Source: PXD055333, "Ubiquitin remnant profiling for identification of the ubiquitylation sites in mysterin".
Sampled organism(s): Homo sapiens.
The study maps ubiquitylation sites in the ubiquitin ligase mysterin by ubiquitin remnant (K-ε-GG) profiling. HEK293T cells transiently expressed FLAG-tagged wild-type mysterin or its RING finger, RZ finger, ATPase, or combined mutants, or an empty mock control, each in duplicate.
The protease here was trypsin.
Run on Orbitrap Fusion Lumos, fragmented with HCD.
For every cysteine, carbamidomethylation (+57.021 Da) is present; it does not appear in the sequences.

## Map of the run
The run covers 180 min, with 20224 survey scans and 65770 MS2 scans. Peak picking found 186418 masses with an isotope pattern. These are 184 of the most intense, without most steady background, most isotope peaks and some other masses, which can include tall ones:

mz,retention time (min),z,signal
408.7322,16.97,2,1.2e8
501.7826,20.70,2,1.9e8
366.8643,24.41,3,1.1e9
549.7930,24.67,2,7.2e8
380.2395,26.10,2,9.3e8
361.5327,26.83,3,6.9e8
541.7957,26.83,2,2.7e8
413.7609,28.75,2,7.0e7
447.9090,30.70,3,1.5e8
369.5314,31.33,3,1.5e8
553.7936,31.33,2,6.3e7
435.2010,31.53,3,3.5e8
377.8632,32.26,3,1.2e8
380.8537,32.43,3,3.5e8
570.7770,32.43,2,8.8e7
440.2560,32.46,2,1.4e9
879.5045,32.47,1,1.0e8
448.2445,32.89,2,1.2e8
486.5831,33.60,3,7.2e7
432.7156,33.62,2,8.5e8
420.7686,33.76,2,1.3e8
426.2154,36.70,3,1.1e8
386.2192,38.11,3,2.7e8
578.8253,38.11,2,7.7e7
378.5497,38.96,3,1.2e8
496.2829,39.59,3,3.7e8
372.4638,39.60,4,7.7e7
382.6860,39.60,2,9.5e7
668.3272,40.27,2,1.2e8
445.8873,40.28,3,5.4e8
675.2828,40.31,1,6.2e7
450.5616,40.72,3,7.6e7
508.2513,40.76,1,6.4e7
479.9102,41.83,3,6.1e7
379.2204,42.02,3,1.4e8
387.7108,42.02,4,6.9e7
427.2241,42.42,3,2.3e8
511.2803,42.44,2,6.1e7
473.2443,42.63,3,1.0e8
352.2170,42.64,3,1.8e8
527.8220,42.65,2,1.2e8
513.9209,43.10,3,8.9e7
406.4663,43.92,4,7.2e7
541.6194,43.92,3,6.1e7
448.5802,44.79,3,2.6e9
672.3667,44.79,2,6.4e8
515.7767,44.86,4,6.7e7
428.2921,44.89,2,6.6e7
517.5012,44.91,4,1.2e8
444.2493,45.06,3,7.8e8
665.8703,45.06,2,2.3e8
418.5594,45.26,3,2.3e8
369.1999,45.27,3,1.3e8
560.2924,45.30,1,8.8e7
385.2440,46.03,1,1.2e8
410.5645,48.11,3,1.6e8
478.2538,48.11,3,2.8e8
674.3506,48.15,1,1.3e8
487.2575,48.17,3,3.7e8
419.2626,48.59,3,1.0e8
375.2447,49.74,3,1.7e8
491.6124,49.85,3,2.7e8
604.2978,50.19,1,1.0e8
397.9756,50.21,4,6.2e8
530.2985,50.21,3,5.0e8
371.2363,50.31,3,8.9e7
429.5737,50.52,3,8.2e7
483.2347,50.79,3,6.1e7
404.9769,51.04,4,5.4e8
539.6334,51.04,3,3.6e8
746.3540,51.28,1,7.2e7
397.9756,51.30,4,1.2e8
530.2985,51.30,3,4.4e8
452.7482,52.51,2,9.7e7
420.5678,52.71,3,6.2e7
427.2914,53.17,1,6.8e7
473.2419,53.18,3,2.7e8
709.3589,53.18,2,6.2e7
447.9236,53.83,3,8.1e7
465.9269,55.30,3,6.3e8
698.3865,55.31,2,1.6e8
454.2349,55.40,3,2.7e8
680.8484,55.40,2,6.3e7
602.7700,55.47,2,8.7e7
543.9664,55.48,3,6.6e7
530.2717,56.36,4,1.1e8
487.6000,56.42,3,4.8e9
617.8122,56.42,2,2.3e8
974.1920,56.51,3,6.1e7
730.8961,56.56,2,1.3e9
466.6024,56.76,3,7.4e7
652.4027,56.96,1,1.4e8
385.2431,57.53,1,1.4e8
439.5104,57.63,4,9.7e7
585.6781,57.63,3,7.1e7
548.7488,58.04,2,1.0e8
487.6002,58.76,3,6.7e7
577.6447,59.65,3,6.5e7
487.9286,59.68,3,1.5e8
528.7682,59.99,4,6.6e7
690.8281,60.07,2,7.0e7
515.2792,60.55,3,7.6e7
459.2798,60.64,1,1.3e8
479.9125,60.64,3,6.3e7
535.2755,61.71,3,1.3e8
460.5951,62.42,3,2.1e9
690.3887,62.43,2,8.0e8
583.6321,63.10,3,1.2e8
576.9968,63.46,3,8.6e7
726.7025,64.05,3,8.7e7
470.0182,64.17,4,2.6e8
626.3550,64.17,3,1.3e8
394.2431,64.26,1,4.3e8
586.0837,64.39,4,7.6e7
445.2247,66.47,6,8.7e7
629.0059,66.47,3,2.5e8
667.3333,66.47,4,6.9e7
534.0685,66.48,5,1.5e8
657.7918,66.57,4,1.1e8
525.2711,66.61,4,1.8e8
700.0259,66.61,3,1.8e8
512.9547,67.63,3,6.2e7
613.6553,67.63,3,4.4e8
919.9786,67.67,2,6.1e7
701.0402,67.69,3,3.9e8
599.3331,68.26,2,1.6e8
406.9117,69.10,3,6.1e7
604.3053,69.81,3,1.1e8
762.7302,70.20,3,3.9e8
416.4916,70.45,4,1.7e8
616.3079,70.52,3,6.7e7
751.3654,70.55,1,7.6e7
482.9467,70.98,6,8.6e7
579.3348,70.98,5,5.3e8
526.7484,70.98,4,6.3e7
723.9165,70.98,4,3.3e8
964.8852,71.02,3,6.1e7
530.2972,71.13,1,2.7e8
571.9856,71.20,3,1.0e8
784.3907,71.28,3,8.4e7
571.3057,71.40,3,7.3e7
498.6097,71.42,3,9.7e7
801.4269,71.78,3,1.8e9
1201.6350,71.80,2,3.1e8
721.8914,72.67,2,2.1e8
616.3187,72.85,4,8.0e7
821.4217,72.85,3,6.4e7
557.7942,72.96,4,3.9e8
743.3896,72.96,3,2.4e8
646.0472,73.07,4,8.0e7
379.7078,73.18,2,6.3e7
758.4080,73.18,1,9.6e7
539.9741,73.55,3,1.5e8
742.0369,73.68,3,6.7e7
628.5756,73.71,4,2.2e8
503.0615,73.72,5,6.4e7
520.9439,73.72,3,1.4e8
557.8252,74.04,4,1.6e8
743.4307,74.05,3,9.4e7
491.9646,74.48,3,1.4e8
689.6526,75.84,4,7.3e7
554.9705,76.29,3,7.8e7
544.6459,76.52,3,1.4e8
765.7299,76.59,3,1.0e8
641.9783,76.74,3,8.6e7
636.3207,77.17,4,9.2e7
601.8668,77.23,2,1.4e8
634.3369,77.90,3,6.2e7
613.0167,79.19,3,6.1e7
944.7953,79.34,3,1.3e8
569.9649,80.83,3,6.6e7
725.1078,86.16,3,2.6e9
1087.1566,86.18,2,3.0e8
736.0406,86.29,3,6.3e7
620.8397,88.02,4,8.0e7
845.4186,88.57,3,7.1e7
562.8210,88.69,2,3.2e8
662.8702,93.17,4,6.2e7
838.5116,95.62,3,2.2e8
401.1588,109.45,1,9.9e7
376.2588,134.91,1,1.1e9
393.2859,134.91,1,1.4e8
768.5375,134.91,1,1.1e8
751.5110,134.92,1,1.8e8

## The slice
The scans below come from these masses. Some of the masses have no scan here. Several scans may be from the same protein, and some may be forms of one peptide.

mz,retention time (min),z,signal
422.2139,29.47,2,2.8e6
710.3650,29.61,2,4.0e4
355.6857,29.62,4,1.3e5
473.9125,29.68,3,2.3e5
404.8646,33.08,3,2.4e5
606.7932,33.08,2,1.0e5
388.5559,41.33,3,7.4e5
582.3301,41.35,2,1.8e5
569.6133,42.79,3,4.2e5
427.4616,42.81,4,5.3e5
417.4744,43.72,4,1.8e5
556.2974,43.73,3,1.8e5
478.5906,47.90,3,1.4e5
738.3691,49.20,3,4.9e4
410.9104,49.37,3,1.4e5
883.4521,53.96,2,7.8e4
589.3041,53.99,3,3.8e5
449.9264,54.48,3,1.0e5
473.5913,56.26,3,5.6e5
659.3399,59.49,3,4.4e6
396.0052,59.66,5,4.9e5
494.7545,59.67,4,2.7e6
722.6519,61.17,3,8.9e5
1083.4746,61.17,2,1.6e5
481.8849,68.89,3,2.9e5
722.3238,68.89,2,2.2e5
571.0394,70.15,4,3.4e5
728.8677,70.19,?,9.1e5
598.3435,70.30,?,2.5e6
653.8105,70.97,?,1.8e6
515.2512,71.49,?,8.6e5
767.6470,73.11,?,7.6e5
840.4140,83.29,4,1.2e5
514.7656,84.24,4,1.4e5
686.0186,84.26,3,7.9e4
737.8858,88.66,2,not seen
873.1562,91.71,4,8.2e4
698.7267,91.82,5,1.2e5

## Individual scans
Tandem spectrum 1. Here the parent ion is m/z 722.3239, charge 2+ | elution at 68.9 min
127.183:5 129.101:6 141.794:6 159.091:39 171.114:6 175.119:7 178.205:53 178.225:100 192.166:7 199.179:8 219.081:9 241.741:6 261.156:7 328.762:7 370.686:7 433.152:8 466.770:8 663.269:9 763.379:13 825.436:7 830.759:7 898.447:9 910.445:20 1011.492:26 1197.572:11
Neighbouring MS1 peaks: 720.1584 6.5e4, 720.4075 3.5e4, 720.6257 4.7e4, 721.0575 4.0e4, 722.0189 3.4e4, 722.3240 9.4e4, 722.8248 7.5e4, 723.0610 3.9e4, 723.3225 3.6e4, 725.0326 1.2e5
Best match: DMWTFMK[GG]ENK, 95%
From: Zinc finger CCCH domain-containing protein 7B (ZC3H7B, Q9UGR2)
Annotated peaks: 129.101 = y1-H2O+ | 159.091 = W immonium | 219.081 = a2+ | 261.156 = y2+ | 433.152 = b3+ | 763.379 = y5+ | 910.445 = y6+ | 1011.492 = y7+ | 1197.572 = y8+

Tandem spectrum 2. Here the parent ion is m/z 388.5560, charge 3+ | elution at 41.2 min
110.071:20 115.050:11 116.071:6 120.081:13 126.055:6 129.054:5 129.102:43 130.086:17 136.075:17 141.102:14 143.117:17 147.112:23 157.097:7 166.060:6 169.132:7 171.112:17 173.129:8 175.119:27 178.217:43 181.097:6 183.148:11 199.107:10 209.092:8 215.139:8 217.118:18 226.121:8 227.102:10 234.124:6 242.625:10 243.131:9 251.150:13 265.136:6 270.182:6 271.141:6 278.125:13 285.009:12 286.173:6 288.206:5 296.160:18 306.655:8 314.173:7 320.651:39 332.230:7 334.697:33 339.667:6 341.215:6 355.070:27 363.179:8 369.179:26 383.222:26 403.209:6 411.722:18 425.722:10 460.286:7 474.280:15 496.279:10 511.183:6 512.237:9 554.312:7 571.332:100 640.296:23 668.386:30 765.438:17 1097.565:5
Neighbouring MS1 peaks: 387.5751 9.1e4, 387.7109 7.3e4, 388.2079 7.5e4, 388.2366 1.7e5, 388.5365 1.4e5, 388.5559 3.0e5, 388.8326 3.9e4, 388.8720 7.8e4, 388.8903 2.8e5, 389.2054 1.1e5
Best match: VGLEPPPGK[GG]R, 99%
From: Cancer-related nucleoside-triphosphatase (NTPCR, Q9BSD7)
Annotated peaks: 129.102 = a2+ | 157.097 = b2+ | 175.119 = y1+ | 270.182 = b3+ | 286.173 = y4++ | 334.697 = y5++ | 383.222 = y6++ | 474.280 = y3+ | 496.279 = b5+ | 571.332 = y4+ | 668.386 = y5+ | 765.438 = y6+

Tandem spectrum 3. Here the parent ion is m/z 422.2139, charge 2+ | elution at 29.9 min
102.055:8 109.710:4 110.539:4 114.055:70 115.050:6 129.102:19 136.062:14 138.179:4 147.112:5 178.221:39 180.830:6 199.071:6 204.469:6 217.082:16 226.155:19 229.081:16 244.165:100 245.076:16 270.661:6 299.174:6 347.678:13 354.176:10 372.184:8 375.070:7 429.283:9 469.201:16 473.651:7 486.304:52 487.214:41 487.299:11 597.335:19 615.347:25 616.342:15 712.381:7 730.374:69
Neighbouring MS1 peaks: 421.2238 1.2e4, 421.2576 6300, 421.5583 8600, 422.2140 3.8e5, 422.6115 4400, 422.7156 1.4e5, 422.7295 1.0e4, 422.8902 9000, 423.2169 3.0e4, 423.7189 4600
Best match: not identified

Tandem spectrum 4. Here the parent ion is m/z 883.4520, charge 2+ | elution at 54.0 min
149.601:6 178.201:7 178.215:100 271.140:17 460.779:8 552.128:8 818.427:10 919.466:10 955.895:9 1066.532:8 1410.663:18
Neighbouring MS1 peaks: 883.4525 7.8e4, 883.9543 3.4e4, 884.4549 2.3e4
Best match: LK[GG]ENTFTIENESVK, 90%
From: Elongator complex protein 2 (ELP2, Q6IA86)
Annotated peaks: 818.427 = y7+ | 919.466 = y8+ | 1066.532 = y9+ | 1410.663 = y12+

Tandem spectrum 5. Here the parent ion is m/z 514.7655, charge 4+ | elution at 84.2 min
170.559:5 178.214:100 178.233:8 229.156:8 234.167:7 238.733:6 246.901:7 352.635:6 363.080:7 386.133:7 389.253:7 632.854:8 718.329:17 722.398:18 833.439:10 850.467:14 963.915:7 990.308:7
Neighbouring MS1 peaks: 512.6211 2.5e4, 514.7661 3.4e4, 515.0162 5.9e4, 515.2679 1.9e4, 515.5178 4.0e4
Best match: GRFQDNLDFIQWFK[GG]K, 90%
From: Microtubule-associated protein RP/EB family member 2 (MAPRE2, Q15555)
Annotated peaks: 389.253 = y2+ | 718.329 = b6+ | 722.398 = y4+ | 833.439 = y5-NH3+ | 850.467 = y5+

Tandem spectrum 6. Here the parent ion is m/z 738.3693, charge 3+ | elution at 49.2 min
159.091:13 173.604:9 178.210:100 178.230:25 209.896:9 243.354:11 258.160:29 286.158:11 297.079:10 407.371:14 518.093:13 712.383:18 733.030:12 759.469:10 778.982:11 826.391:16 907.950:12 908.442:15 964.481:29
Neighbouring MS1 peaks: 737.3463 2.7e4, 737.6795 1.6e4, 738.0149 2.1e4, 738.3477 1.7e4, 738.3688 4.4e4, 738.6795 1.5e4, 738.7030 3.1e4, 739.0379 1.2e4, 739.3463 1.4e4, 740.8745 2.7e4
Best match: WVIYNDHK[GG]VCASERPPK, 50%; or WVIYNDHKVCASERPPK[GG], 10%
The doubt is over which residue is modified.
From: Ubiquitin carboxyl-terminal hydrolase 13 (USP13, Q92995), if the peptide is right
Annotated peaks, taking the likeliest candidate: 159.091 = W immonium | 258.160 = a2+ | 286.158 = b2+ | 826.391 = y13++ | 907.950 = y14++ | 964.481 = y15++

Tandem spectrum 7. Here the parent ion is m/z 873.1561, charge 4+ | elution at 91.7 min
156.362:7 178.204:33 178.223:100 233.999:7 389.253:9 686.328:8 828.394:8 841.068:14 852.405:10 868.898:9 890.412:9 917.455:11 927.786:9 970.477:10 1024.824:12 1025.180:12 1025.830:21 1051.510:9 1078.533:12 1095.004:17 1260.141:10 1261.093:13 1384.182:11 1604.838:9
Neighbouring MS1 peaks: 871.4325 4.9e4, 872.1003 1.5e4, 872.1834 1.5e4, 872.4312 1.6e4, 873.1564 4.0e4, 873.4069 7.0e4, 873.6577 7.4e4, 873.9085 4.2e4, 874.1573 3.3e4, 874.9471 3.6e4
Best match: DGSGTYELFAFISHMGTSTMSGHYICHIK[GG]K, 55%; or DGSGTYELFAFISHMGTSTMSGHYICHIKK[GG], 5%
The doubt is over which residue is modified.
From: Ubiquitin carboxyl-terminal hydrolase 13 (USP13, Q92995), if the peptide is right
Annotated peaks, taking the likeliest candidate: 389.253 = y2+ | 868.898 = precursor-NH3++++ | 917.455 = y15++ | 970.477 = y24+++ | 1024.824 = y25+++ | 1051.510 = y17++ | 1095.004 = y18++

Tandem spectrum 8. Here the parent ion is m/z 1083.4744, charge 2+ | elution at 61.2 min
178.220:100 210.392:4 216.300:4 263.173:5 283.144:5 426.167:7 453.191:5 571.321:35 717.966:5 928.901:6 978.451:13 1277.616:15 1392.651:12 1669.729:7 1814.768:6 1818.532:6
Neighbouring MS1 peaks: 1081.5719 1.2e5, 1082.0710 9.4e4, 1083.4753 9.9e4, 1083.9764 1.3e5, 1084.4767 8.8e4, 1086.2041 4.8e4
Best match: FYDANYDGK[GG]EYDPVEAR, 90%
From: Microtubule-associated protein RP/EB family member 2 (MAPRE2, Q15555)
Annotated peaks: 283.144 = a2+ | 426.167 = b3+ | 571.321 = y5+ | 978.451 = y8+ | 1277.616 = y10+ | 1392.651 = y11+ | 1669.729 = y13+

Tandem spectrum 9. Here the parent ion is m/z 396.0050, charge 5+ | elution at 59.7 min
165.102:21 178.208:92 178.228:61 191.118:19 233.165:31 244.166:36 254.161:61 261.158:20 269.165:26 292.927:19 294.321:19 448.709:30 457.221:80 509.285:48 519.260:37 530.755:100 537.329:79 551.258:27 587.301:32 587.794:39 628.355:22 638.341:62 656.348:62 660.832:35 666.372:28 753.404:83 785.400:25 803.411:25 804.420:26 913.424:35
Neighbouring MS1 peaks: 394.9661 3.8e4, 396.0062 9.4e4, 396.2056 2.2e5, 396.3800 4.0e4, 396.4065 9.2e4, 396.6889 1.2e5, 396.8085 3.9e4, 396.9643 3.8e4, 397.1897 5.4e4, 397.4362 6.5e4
Best match: RPPSAFFLFCSEHRPK, 99%
From: High mobility group protein B2 (HMGB2, P26583)
Annotated peaks: 233.165 = int. FL-CO | 244.166 = y2+ | 254.161 = b2+ | 261.158 = int. FL | 269.165 = y4++ | 448.709 = y7-NH3++ | 457.221 = y7++ | 509.285 = b5+ | 530.755 = y8++ | 537.329 = y4+ | 587.301 = y9++ | 628.355 = a6+ | 638.341 = b6-H2O+ | 656.348 = b6+ | 660.832 = y10++ | 666.372 = y5+ | 753.404 = y6+ | 785.400 = b7-H2O+ | 803.411 = b7+ | 804.420 = b7+ M+1 | 913.424 = y7+

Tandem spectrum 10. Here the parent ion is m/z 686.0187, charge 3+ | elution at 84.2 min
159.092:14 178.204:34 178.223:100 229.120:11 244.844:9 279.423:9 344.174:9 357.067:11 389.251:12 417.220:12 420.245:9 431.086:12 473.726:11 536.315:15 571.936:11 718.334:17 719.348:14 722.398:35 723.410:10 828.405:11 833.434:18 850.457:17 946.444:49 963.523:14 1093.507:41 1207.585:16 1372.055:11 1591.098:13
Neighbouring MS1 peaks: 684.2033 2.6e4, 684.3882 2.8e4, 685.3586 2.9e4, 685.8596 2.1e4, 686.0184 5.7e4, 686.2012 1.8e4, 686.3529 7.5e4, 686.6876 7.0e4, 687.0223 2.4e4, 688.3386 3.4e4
The same neutral mass as scan 5, in a different charge state and at about the same time. Recurring here: scan 5's b6+, y2+, y4+ and y5+.
Best match: GRFQDNLDFIQWFK[GG]K, 95%; or GRFQDNLDFIQWFKK[GG], 5%
The doubt is over which residue is modified.
From: Microtubule-associated protein RP/EB family member 2 (MAPRE2, Q15555)
Annotated peaks, taking the likeliest candidate: 159.092 = W immonium | 229.120 = int. LD | 344.174 = b3-NH3+ | 389.251 = y2+ | 417.220 = y5-NH3++ | 473.726 = b8++ | 536.315 = y3+ | 718.334 = b6+ | 722.398 = y4+ | 833.434 = y5-NH3+ | 850.457 = y5+ | 946.444 = b8+ | 963.523 = y6+ | 1093.507 = b9+

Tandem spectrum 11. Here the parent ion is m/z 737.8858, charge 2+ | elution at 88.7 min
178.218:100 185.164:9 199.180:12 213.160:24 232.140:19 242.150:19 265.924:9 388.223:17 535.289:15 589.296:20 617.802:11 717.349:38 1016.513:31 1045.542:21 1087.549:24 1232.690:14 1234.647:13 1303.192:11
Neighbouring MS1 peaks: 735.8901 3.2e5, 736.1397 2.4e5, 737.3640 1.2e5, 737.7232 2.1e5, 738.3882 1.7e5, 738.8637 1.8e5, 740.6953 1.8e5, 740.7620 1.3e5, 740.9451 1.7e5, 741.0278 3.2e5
Best match: no peptide assigned

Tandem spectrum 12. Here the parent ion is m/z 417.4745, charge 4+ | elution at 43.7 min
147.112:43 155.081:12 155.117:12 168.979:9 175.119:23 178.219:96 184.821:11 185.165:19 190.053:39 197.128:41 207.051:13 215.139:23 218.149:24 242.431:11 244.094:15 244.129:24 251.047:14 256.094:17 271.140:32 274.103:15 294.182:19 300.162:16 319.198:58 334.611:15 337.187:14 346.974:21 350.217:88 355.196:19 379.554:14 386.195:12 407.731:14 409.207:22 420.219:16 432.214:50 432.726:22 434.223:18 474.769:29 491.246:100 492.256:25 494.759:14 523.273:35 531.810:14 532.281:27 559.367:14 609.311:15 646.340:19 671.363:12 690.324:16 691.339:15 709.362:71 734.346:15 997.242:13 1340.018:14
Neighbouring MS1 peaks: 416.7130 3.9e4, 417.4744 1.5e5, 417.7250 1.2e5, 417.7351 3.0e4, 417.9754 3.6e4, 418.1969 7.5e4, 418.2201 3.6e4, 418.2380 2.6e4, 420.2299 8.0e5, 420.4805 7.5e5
Best match: IK[GG]SEHPGLSIGDTAK, 99%
From: High mobility group protein B2 (HMGB2, P26583)
Annotated peaks: 147.112 = y1+ | 218.149 = y2+ | 256.094 = int. GDT-H2O | 274.103 = int. GDT | 319.198 = y3+ | 355.196 = int. PGLS | 434.223 = y4+ | 491.246 = y5+ | 523.273 = b9-H2O++ | 532.281 = b9++ | 709.362 = b5+

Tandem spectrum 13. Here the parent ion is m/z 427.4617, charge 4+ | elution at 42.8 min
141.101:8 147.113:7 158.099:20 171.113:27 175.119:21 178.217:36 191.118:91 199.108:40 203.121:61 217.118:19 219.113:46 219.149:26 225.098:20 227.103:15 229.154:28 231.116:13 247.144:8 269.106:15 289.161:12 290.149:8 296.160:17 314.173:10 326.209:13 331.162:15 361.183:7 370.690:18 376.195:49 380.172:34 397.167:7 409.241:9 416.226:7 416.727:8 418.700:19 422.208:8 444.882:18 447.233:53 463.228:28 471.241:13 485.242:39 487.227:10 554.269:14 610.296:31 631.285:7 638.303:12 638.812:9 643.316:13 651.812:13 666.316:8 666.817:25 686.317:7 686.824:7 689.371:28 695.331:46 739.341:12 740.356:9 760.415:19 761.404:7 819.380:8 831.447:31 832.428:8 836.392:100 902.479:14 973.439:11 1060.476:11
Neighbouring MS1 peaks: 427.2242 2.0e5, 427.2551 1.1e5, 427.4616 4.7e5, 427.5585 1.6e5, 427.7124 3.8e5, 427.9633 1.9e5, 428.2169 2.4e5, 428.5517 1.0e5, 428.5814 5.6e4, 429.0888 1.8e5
Best match: AFVSK[GG]SHPEFSSNR, 99%
From: Ubiquitin carboxyl-terminal hydrolase 13 (USP13, Q92995)
Annotated peaks: 175.119 = y1+ | 191.118 = a2+ | 219.113 = b2+ | 289.161 = y2+ | 376.195 = y3+ | 418.700 = y7++ | 463.228 = y4+ | 487.227 = y8++ | 554.269 = int. SK[GG]SH | 610.296 = y5+ | 651.812 = y10++ | 666.316 = b11++ | 686.317 = y11-H2O++ | 686.824 = y11-NH3++ | 695.331 = y11++ | 739.341 = y6+ | 836.392 = y7+ | 973.439 = y8+ | 1060.476 = y9+

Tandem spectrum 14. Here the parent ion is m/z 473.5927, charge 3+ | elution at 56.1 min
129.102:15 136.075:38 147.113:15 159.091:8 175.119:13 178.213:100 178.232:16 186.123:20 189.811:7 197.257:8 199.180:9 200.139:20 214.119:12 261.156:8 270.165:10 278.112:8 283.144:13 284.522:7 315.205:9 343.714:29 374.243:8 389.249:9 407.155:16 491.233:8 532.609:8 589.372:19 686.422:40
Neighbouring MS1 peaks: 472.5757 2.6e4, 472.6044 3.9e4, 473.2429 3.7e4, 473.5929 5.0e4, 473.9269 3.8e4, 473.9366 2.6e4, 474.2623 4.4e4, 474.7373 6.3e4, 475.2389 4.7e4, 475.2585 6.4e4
Best match: NVNYEIPSLK[GG]K, 98%
From: CDK5 regulatory subunit-associated protein 3 (CDK5RAP3, Q96JB5)
Annotated peaks: 129.102 = y1-H2O+ | 136.075 = Y immonium | 147.113 = y1+ | 186.123 = a2+ | 214.119 = b2+ | 278.112 = int. NY | 343.714 = y5++ | 389.249 = y2+ | 407.155 = int. NYE | 491.233 = b4+ | 589.372 = y4+ | 686.422 = y5+

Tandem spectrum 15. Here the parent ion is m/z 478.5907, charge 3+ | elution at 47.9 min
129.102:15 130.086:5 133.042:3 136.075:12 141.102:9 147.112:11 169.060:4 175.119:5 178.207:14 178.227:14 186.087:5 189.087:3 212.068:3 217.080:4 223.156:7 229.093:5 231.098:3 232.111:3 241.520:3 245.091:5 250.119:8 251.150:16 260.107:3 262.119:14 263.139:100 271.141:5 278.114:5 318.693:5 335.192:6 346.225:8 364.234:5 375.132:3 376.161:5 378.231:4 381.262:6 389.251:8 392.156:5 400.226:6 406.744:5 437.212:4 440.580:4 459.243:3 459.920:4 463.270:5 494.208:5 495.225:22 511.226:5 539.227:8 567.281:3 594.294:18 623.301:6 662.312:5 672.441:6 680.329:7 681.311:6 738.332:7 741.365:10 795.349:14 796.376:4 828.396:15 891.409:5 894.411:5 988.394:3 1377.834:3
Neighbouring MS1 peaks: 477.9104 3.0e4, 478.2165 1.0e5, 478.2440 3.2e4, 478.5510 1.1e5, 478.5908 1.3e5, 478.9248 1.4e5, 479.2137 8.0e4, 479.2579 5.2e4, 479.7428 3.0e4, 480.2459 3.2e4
Best match: HLLK[GG]SFVCSTK, 99%
From: Cell division control protein 45 homolog (CDC45, O75419)
Annotated peaks: 129.102 = y1-H2O+ | 130.086 = y1-NH3+ | 133.042 = C(cam) immonium | 147.112 = y1+ | 223.156 = a2+ | 251.150 = b2+ | 335.192 = y3+ | 346.225 = b3-H2O+ | 364.234 = b3+ | 494.208 = int. SFVC | 495.225 = y4+ | 594.294 = y5+ | 741.365 = y6+ | 828.396 = y7+

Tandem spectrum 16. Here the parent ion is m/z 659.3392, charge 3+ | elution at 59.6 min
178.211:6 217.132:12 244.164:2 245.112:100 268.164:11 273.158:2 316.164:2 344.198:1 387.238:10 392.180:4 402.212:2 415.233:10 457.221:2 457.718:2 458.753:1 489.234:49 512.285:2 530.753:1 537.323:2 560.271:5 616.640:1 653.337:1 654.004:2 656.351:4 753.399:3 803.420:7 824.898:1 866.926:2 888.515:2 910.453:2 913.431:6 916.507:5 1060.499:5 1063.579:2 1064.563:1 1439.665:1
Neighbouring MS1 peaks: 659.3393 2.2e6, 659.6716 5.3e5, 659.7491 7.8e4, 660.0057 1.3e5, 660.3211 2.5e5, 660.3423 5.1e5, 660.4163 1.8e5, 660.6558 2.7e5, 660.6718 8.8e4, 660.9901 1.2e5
Same neutral mass as scan 9, in a different charge state and at about the same time. Shared peaks include that scan's b6+, b7+, y2+, y4+, y6+, y7+, y7++ and y8++.
Best match: RPPSAFFLFCSEHRPK, 99%
From: High mobility group protein B2 (HMGB2, P26583)
Annotated peaks: 244.164 = y2+ | 402.212 = b7++ | 457.221 = y7++ | 457.718 = y7++ M+1 | 458.753 = b8++ | 530.753 = y8++ | 537.323 = y4+ | 653.337 = precursor-H2O+++ | 656.351 = b6+ | 753.399 = y6+ | 803.420 = b7+ | 866.926 = b14++ | 888.515 = a8+ | 910.453 = y15++ | 913.431 = y7+ | 916.507 = b8+ | 1060.499 = y8+ | 1063.579 = b9+ | 1439.665 = b12+

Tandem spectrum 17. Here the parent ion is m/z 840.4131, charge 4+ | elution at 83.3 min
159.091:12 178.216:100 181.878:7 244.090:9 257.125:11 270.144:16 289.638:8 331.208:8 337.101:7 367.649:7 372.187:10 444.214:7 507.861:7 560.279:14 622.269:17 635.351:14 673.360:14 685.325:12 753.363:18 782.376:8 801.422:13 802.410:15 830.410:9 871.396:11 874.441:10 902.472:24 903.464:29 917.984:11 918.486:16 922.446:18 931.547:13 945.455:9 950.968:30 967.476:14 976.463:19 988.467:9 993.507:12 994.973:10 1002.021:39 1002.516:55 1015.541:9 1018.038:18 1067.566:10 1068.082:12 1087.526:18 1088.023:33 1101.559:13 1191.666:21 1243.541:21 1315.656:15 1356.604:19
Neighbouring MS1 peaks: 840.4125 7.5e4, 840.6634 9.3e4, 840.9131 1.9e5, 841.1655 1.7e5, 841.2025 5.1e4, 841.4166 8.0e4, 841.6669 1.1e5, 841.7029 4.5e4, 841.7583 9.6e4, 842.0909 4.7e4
Best match: KQDPDTWENELPVSK[GG]YANNLTQLDNGVR, 90%
From: Ubiquitin carboxyl-terminal hydrolase 13 (USP13, Q92995)
Annotated peaks: 159.091 = W immonium | 331.208 = y3+ | 372.187 = b3+ | 560.279 = y5+ | 622.269 = b10++ | 673.360 = y6+ | 685.325 = b6+ | 801.422 = y7+ | 871.396 = b7+ | 902.472 = y8+ | 993.507 = y17-NH3++ | 1002.021 = y17++ | 1002.516 = y17++ M+1 | 1015.541 = y9+ | 1243.541 = b10+ | 1356.604 = b11+

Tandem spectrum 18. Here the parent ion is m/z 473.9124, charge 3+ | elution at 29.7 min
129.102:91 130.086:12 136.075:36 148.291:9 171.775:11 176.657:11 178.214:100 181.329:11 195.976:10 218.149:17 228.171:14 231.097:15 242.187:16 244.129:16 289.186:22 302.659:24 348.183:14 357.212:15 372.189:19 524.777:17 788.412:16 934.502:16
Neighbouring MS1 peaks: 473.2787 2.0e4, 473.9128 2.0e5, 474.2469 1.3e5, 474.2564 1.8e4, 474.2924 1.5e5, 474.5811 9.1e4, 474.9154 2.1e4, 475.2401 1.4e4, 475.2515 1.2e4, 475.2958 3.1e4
Best match: DKQPYEQK[GG]AAK, 99%
From: High mobility group protein B2 (HMGB2, P26583)
Annotated peaks: 129.102 = y1-H2O+ | 130.086 = y1-NH3+ | 136.075 = Y immonium | 218.149 = y2+ | 244.129 = b2+ | 289.186 = y3+ | 372.189 = b3+ | 524.777 = y8++ | 788.412 = y6+

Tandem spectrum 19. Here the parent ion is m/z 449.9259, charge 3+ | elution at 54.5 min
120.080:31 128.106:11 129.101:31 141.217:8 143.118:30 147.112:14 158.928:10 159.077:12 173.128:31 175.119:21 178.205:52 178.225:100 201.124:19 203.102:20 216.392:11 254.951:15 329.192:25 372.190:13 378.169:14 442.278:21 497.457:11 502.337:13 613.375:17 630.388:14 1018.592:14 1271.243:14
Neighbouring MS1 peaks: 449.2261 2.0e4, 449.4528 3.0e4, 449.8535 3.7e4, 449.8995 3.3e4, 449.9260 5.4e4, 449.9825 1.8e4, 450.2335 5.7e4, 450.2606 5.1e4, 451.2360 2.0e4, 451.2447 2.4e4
Best match: VTEFLQQK[GG]LK, 99%
From: CDK5 regulatory subunit-associated protein 3 (CDK5RAP3, Q96JB5)
Annotated peaks: 120.080 = F immonium | 129.101 = y1-H2O+ | 147.112 = y1+ | 173.128 = a2+ | 201.124 = b2+ | 502.337 = y3+ | 613.375 = y4-NH3+ | 630.388 = y4+ | 1018.592 = y7+

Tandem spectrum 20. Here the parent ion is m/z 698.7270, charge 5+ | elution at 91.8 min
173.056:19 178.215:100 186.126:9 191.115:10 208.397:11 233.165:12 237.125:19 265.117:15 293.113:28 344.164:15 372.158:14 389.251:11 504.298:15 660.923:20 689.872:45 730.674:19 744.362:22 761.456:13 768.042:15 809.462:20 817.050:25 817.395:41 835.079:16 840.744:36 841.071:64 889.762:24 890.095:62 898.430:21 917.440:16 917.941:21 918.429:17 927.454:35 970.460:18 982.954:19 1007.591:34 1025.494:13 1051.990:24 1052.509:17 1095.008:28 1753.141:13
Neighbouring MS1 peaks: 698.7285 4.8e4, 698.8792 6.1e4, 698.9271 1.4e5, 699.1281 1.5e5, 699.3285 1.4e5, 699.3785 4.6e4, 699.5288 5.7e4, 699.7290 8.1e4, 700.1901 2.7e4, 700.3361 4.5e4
Best match: DGSGTYELFAFISHMGTSTMSGHYICHIK[GG]K, 45%; or DGSGTYELFAFISHMGTSTMSGHYICHIKK[GG], 45%
The doubt is over which residue is modified.
From: Ubiquitin carboxyl-terminal hydrolase 13 (USP13, Q92995)
Annotated peaks, taking the likeliest candidate: 173.056 = b2+ | 389.251 = y2+ | 744.362 = y11++ | 768.042 = y19+++ | 817.050 = y20+++ | 840.744 = y21+++ | 841.071 = y21+++ M+1 | 889.762 = y22+++ | 890.095 = y22+++ M+1 | 917.440 = y15++ | 917.941 = y15++ M+1 | 927.454 = y23+++ | 970.460 = y24+++ | 982.954 = y16++ | 1095.008 = y18++

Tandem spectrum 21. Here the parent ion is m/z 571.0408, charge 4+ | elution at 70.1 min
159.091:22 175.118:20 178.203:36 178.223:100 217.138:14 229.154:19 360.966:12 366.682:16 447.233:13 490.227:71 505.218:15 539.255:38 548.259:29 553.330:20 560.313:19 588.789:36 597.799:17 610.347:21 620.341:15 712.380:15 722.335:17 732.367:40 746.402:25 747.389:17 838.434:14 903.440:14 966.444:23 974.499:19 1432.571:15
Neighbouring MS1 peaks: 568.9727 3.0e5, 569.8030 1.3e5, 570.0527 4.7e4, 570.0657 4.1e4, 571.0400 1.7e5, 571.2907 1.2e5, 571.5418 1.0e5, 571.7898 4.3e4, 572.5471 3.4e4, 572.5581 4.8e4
Best match: MLHNHFDLSVIELK[GG]AEDR, 90%
From: Cell division control protein 45 homolog (CDC45, O75419)
Annotated peaks: 175.118 = y1+ | 217.138 = a2+ | 366.682 = y5++ | 490.227 = y4+ | 539.255 = b9-H2O++ | 548.259 = b9++ | 588.789 = b10-H2O++ | 597.799 = b10++ | 732.367 = y5+ | 974.499 = y7+

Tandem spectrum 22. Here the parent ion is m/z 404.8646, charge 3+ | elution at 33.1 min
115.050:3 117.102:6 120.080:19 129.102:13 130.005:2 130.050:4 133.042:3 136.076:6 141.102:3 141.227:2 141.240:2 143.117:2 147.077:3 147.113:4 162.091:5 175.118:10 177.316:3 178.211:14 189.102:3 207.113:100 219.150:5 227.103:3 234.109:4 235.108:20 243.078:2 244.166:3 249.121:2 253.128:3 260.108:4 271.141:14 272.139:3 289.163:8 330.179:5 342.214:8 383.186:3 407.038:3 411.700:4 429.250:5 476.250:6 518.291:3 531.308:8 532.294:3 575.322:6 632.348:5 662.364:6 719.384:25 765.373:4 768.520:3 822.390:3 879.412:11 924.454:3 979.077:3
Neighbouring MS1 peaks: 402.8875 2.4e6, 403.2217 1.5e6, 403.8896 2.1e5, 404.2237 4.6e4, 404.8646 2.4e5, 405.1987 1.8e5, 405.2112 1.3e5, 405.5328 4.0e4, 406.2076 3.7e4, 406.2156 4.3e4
Best match: SFVCSTK[GG]NR, 99%
From: Cell division control protein 45 homolog (CDC45, O75419)
Annotated peaks: 120.080 = F immonium | 133.042 = C(cam) immonium | 175.118 = y1+ | 207.113 = a2+ | 235.108 = b2+ | 260.108 = int. VC | 272.139 = y2-NH3+ | 289.163 = y2+ | 632.348 = y4+ | 719.384 = y5+ | 879.412 = y6+

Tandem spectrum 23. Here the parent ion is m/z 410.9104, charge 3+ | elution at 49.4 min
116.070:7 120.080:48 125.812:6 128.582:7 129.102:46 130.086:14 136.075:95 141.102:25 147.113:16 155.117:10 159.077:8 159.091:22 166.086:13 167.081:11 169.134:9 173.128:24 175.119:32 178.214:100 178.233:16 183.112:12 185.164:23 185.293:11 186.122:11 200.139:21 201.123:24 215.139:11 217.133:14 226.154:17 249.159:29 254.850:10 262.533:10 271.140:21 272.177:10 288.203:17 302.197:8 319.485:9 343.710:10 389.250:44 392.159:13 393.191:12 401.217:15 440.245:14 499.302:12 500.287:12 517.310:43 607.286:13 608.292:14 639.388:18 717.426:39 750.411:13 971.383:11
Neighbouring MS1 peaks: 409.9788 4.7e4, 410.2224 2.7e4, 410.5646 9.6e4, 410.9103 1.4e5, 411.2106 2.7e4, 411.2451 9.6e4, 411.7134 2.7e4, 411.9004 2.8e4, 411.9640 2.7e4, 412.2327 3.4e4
Best match: LSAK[GG]SLQTLR, 99%
From: Protein zer-1 homolog (ZER1, Q7Z7L7)
Annotated peaks: 173.128 = a2+ | 175.119 = y1+ | 183.112 = b2-H2O+ | 186.122 = y3-H2O++ | 201.123 = b2+ | 288.203 = y2+ | 389.250 = y3+ | 401.217 = int. SAK[GG] | 499.302 = y4-H2O+ | 500.287 = y4-NH3+ | 517.310 = y4+ | 717.426 = y6+

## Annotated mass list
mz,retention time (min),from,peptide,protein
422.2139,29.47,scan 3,no label,-
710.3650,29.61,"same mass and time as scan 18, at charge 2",DKQPYEQK[GG]AAK,HMGB2
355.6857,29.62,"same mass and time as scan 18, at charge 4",DKQPYEQK[GG]AAK,HMGB2
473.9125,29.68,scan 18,DKQPYEQK[GG]AAK,HMGB2
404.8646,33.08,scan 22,SFVCSTK[GG]NR,CDC45
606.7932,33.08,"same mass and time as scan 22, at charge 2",SFVCSTK[GG]NR,CDC45
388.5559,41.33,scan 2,VGLEPPPGK[GG]R,NTPCR
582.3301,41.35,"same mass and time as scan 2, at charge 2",VGLEPPPGK[GG]R,NTPCR
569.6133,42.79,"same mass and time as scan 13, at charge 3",AFVSK[GG]SHPEFSSNR,USP13
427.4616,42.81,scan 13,AFVSK[GG]SHPEFSSNR,USP13
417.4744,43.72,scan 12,IK[GG]SEHPGLSIGDTAK,HMGB2
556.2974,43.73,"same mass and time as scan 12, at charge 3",IK[GG]SEHPGLSIGDTAK,HMGB2
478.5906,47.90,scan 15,HLLK[GG]SFVCSTK,CDC45
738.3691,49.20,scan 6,WVIYNDHK[GG]VCASERPPK (only a guess),"USP13, if the peptide is right"
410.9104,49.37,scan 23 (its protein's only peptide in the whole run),LSAK[GG]SLQTLR,ZER1 (rests on one peptide)
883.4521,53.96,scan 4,LK[GG]ENTFTIENESVK,ELP2
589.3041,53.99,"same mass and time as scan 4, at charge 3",LK[GG]ENTFTIENESVK,ELP2
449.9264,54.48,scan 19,VTEFLQQK[GG]LK,CDK5RAP3
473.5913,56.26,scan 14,NVNYEIPSLK[GG]K,CDK5RAP3
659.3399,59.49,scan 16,RPPSAFFLFCSEHRPK,HMGB2
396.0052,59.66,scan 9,RPPSAFFLFCSEHRPK,HMGB2
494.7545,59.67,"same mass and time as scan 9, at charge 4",RPPSAFFLFCSEHRPK,HMGB2
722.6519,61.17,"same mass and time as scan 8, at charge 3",FYDANYDGK[GG]EYDPVEAR,MAPRE2
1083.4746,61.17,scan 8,FYDANYDGK[GG]EYDPVEAR,MAPRE2
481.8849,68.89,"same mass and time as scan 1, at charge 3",DMWTFMK[GG]ENK,ZC3H7B
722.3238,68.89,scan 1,DMWTFMK[GG]ENK,ZC3H7B
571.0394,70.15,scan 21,MLHNHFDLSVIELK[GG]AEDR,CDC45
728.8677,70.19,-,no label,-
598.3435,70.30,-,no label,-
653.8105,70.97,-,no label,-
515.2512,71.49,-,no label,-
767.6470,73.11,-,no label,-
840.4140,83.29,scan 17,KQDPDTWENELPVSK[GG]YANNLTQLDNGVR,USP13
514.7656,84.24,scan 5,GRFQDNLDFIQWFK[GG]K,MAPRE2
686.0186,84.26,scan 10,GRFQDNLDFIQWFK[GG]K (site uncertain),MAPRE2
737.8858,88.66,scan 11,no label,-
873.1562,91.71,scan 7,DGSGTYELFAFISHMGTSTMSGHYICHIK[GG]K (uncertain),"USP13, if the peptide is right"
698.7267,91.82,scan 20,DGSGTYELFAFISHMGTSTMSGHYICHIK[GG]K (site uncertain),USP13

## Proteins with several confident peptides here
- Scans 5, 8 and 10: 2 peptides of Microtubule-associated protein RP/EB family member 2 (MAPRE2, Q15555). These scans cover residues 142-173 of its 327 residues.
- Scans 9, 12, 16 and 18: 3 peptides of High mobility group protein B2 (HMGB2, P26583). These scans cover residues 97-127 and 140-150 of its 209 residues.
- Scans 13, 17 and 20: 3 peptides of Ubiquitin carboxyl-terminal hydrolase 13 (USP13, Q92995). These scans cover residues 176-203, 431-444 and 801-830 of its 863 residues. Scans 6 and 7 may belong here too.
- Scans 14 and 19: 2 peptides of CDK5 regulatory subunit-associated protein 3 (CDK5RAP3, Q96JB5). These scans cover residues 121-131 and 433-442 of its 506 residues.
- Scans 15, 21 and 22: 3 peptides of Cell division control protein 45 homolog (CDC45, O75419). These scans cover residues 472-484 and 537-554 of its 566 residues.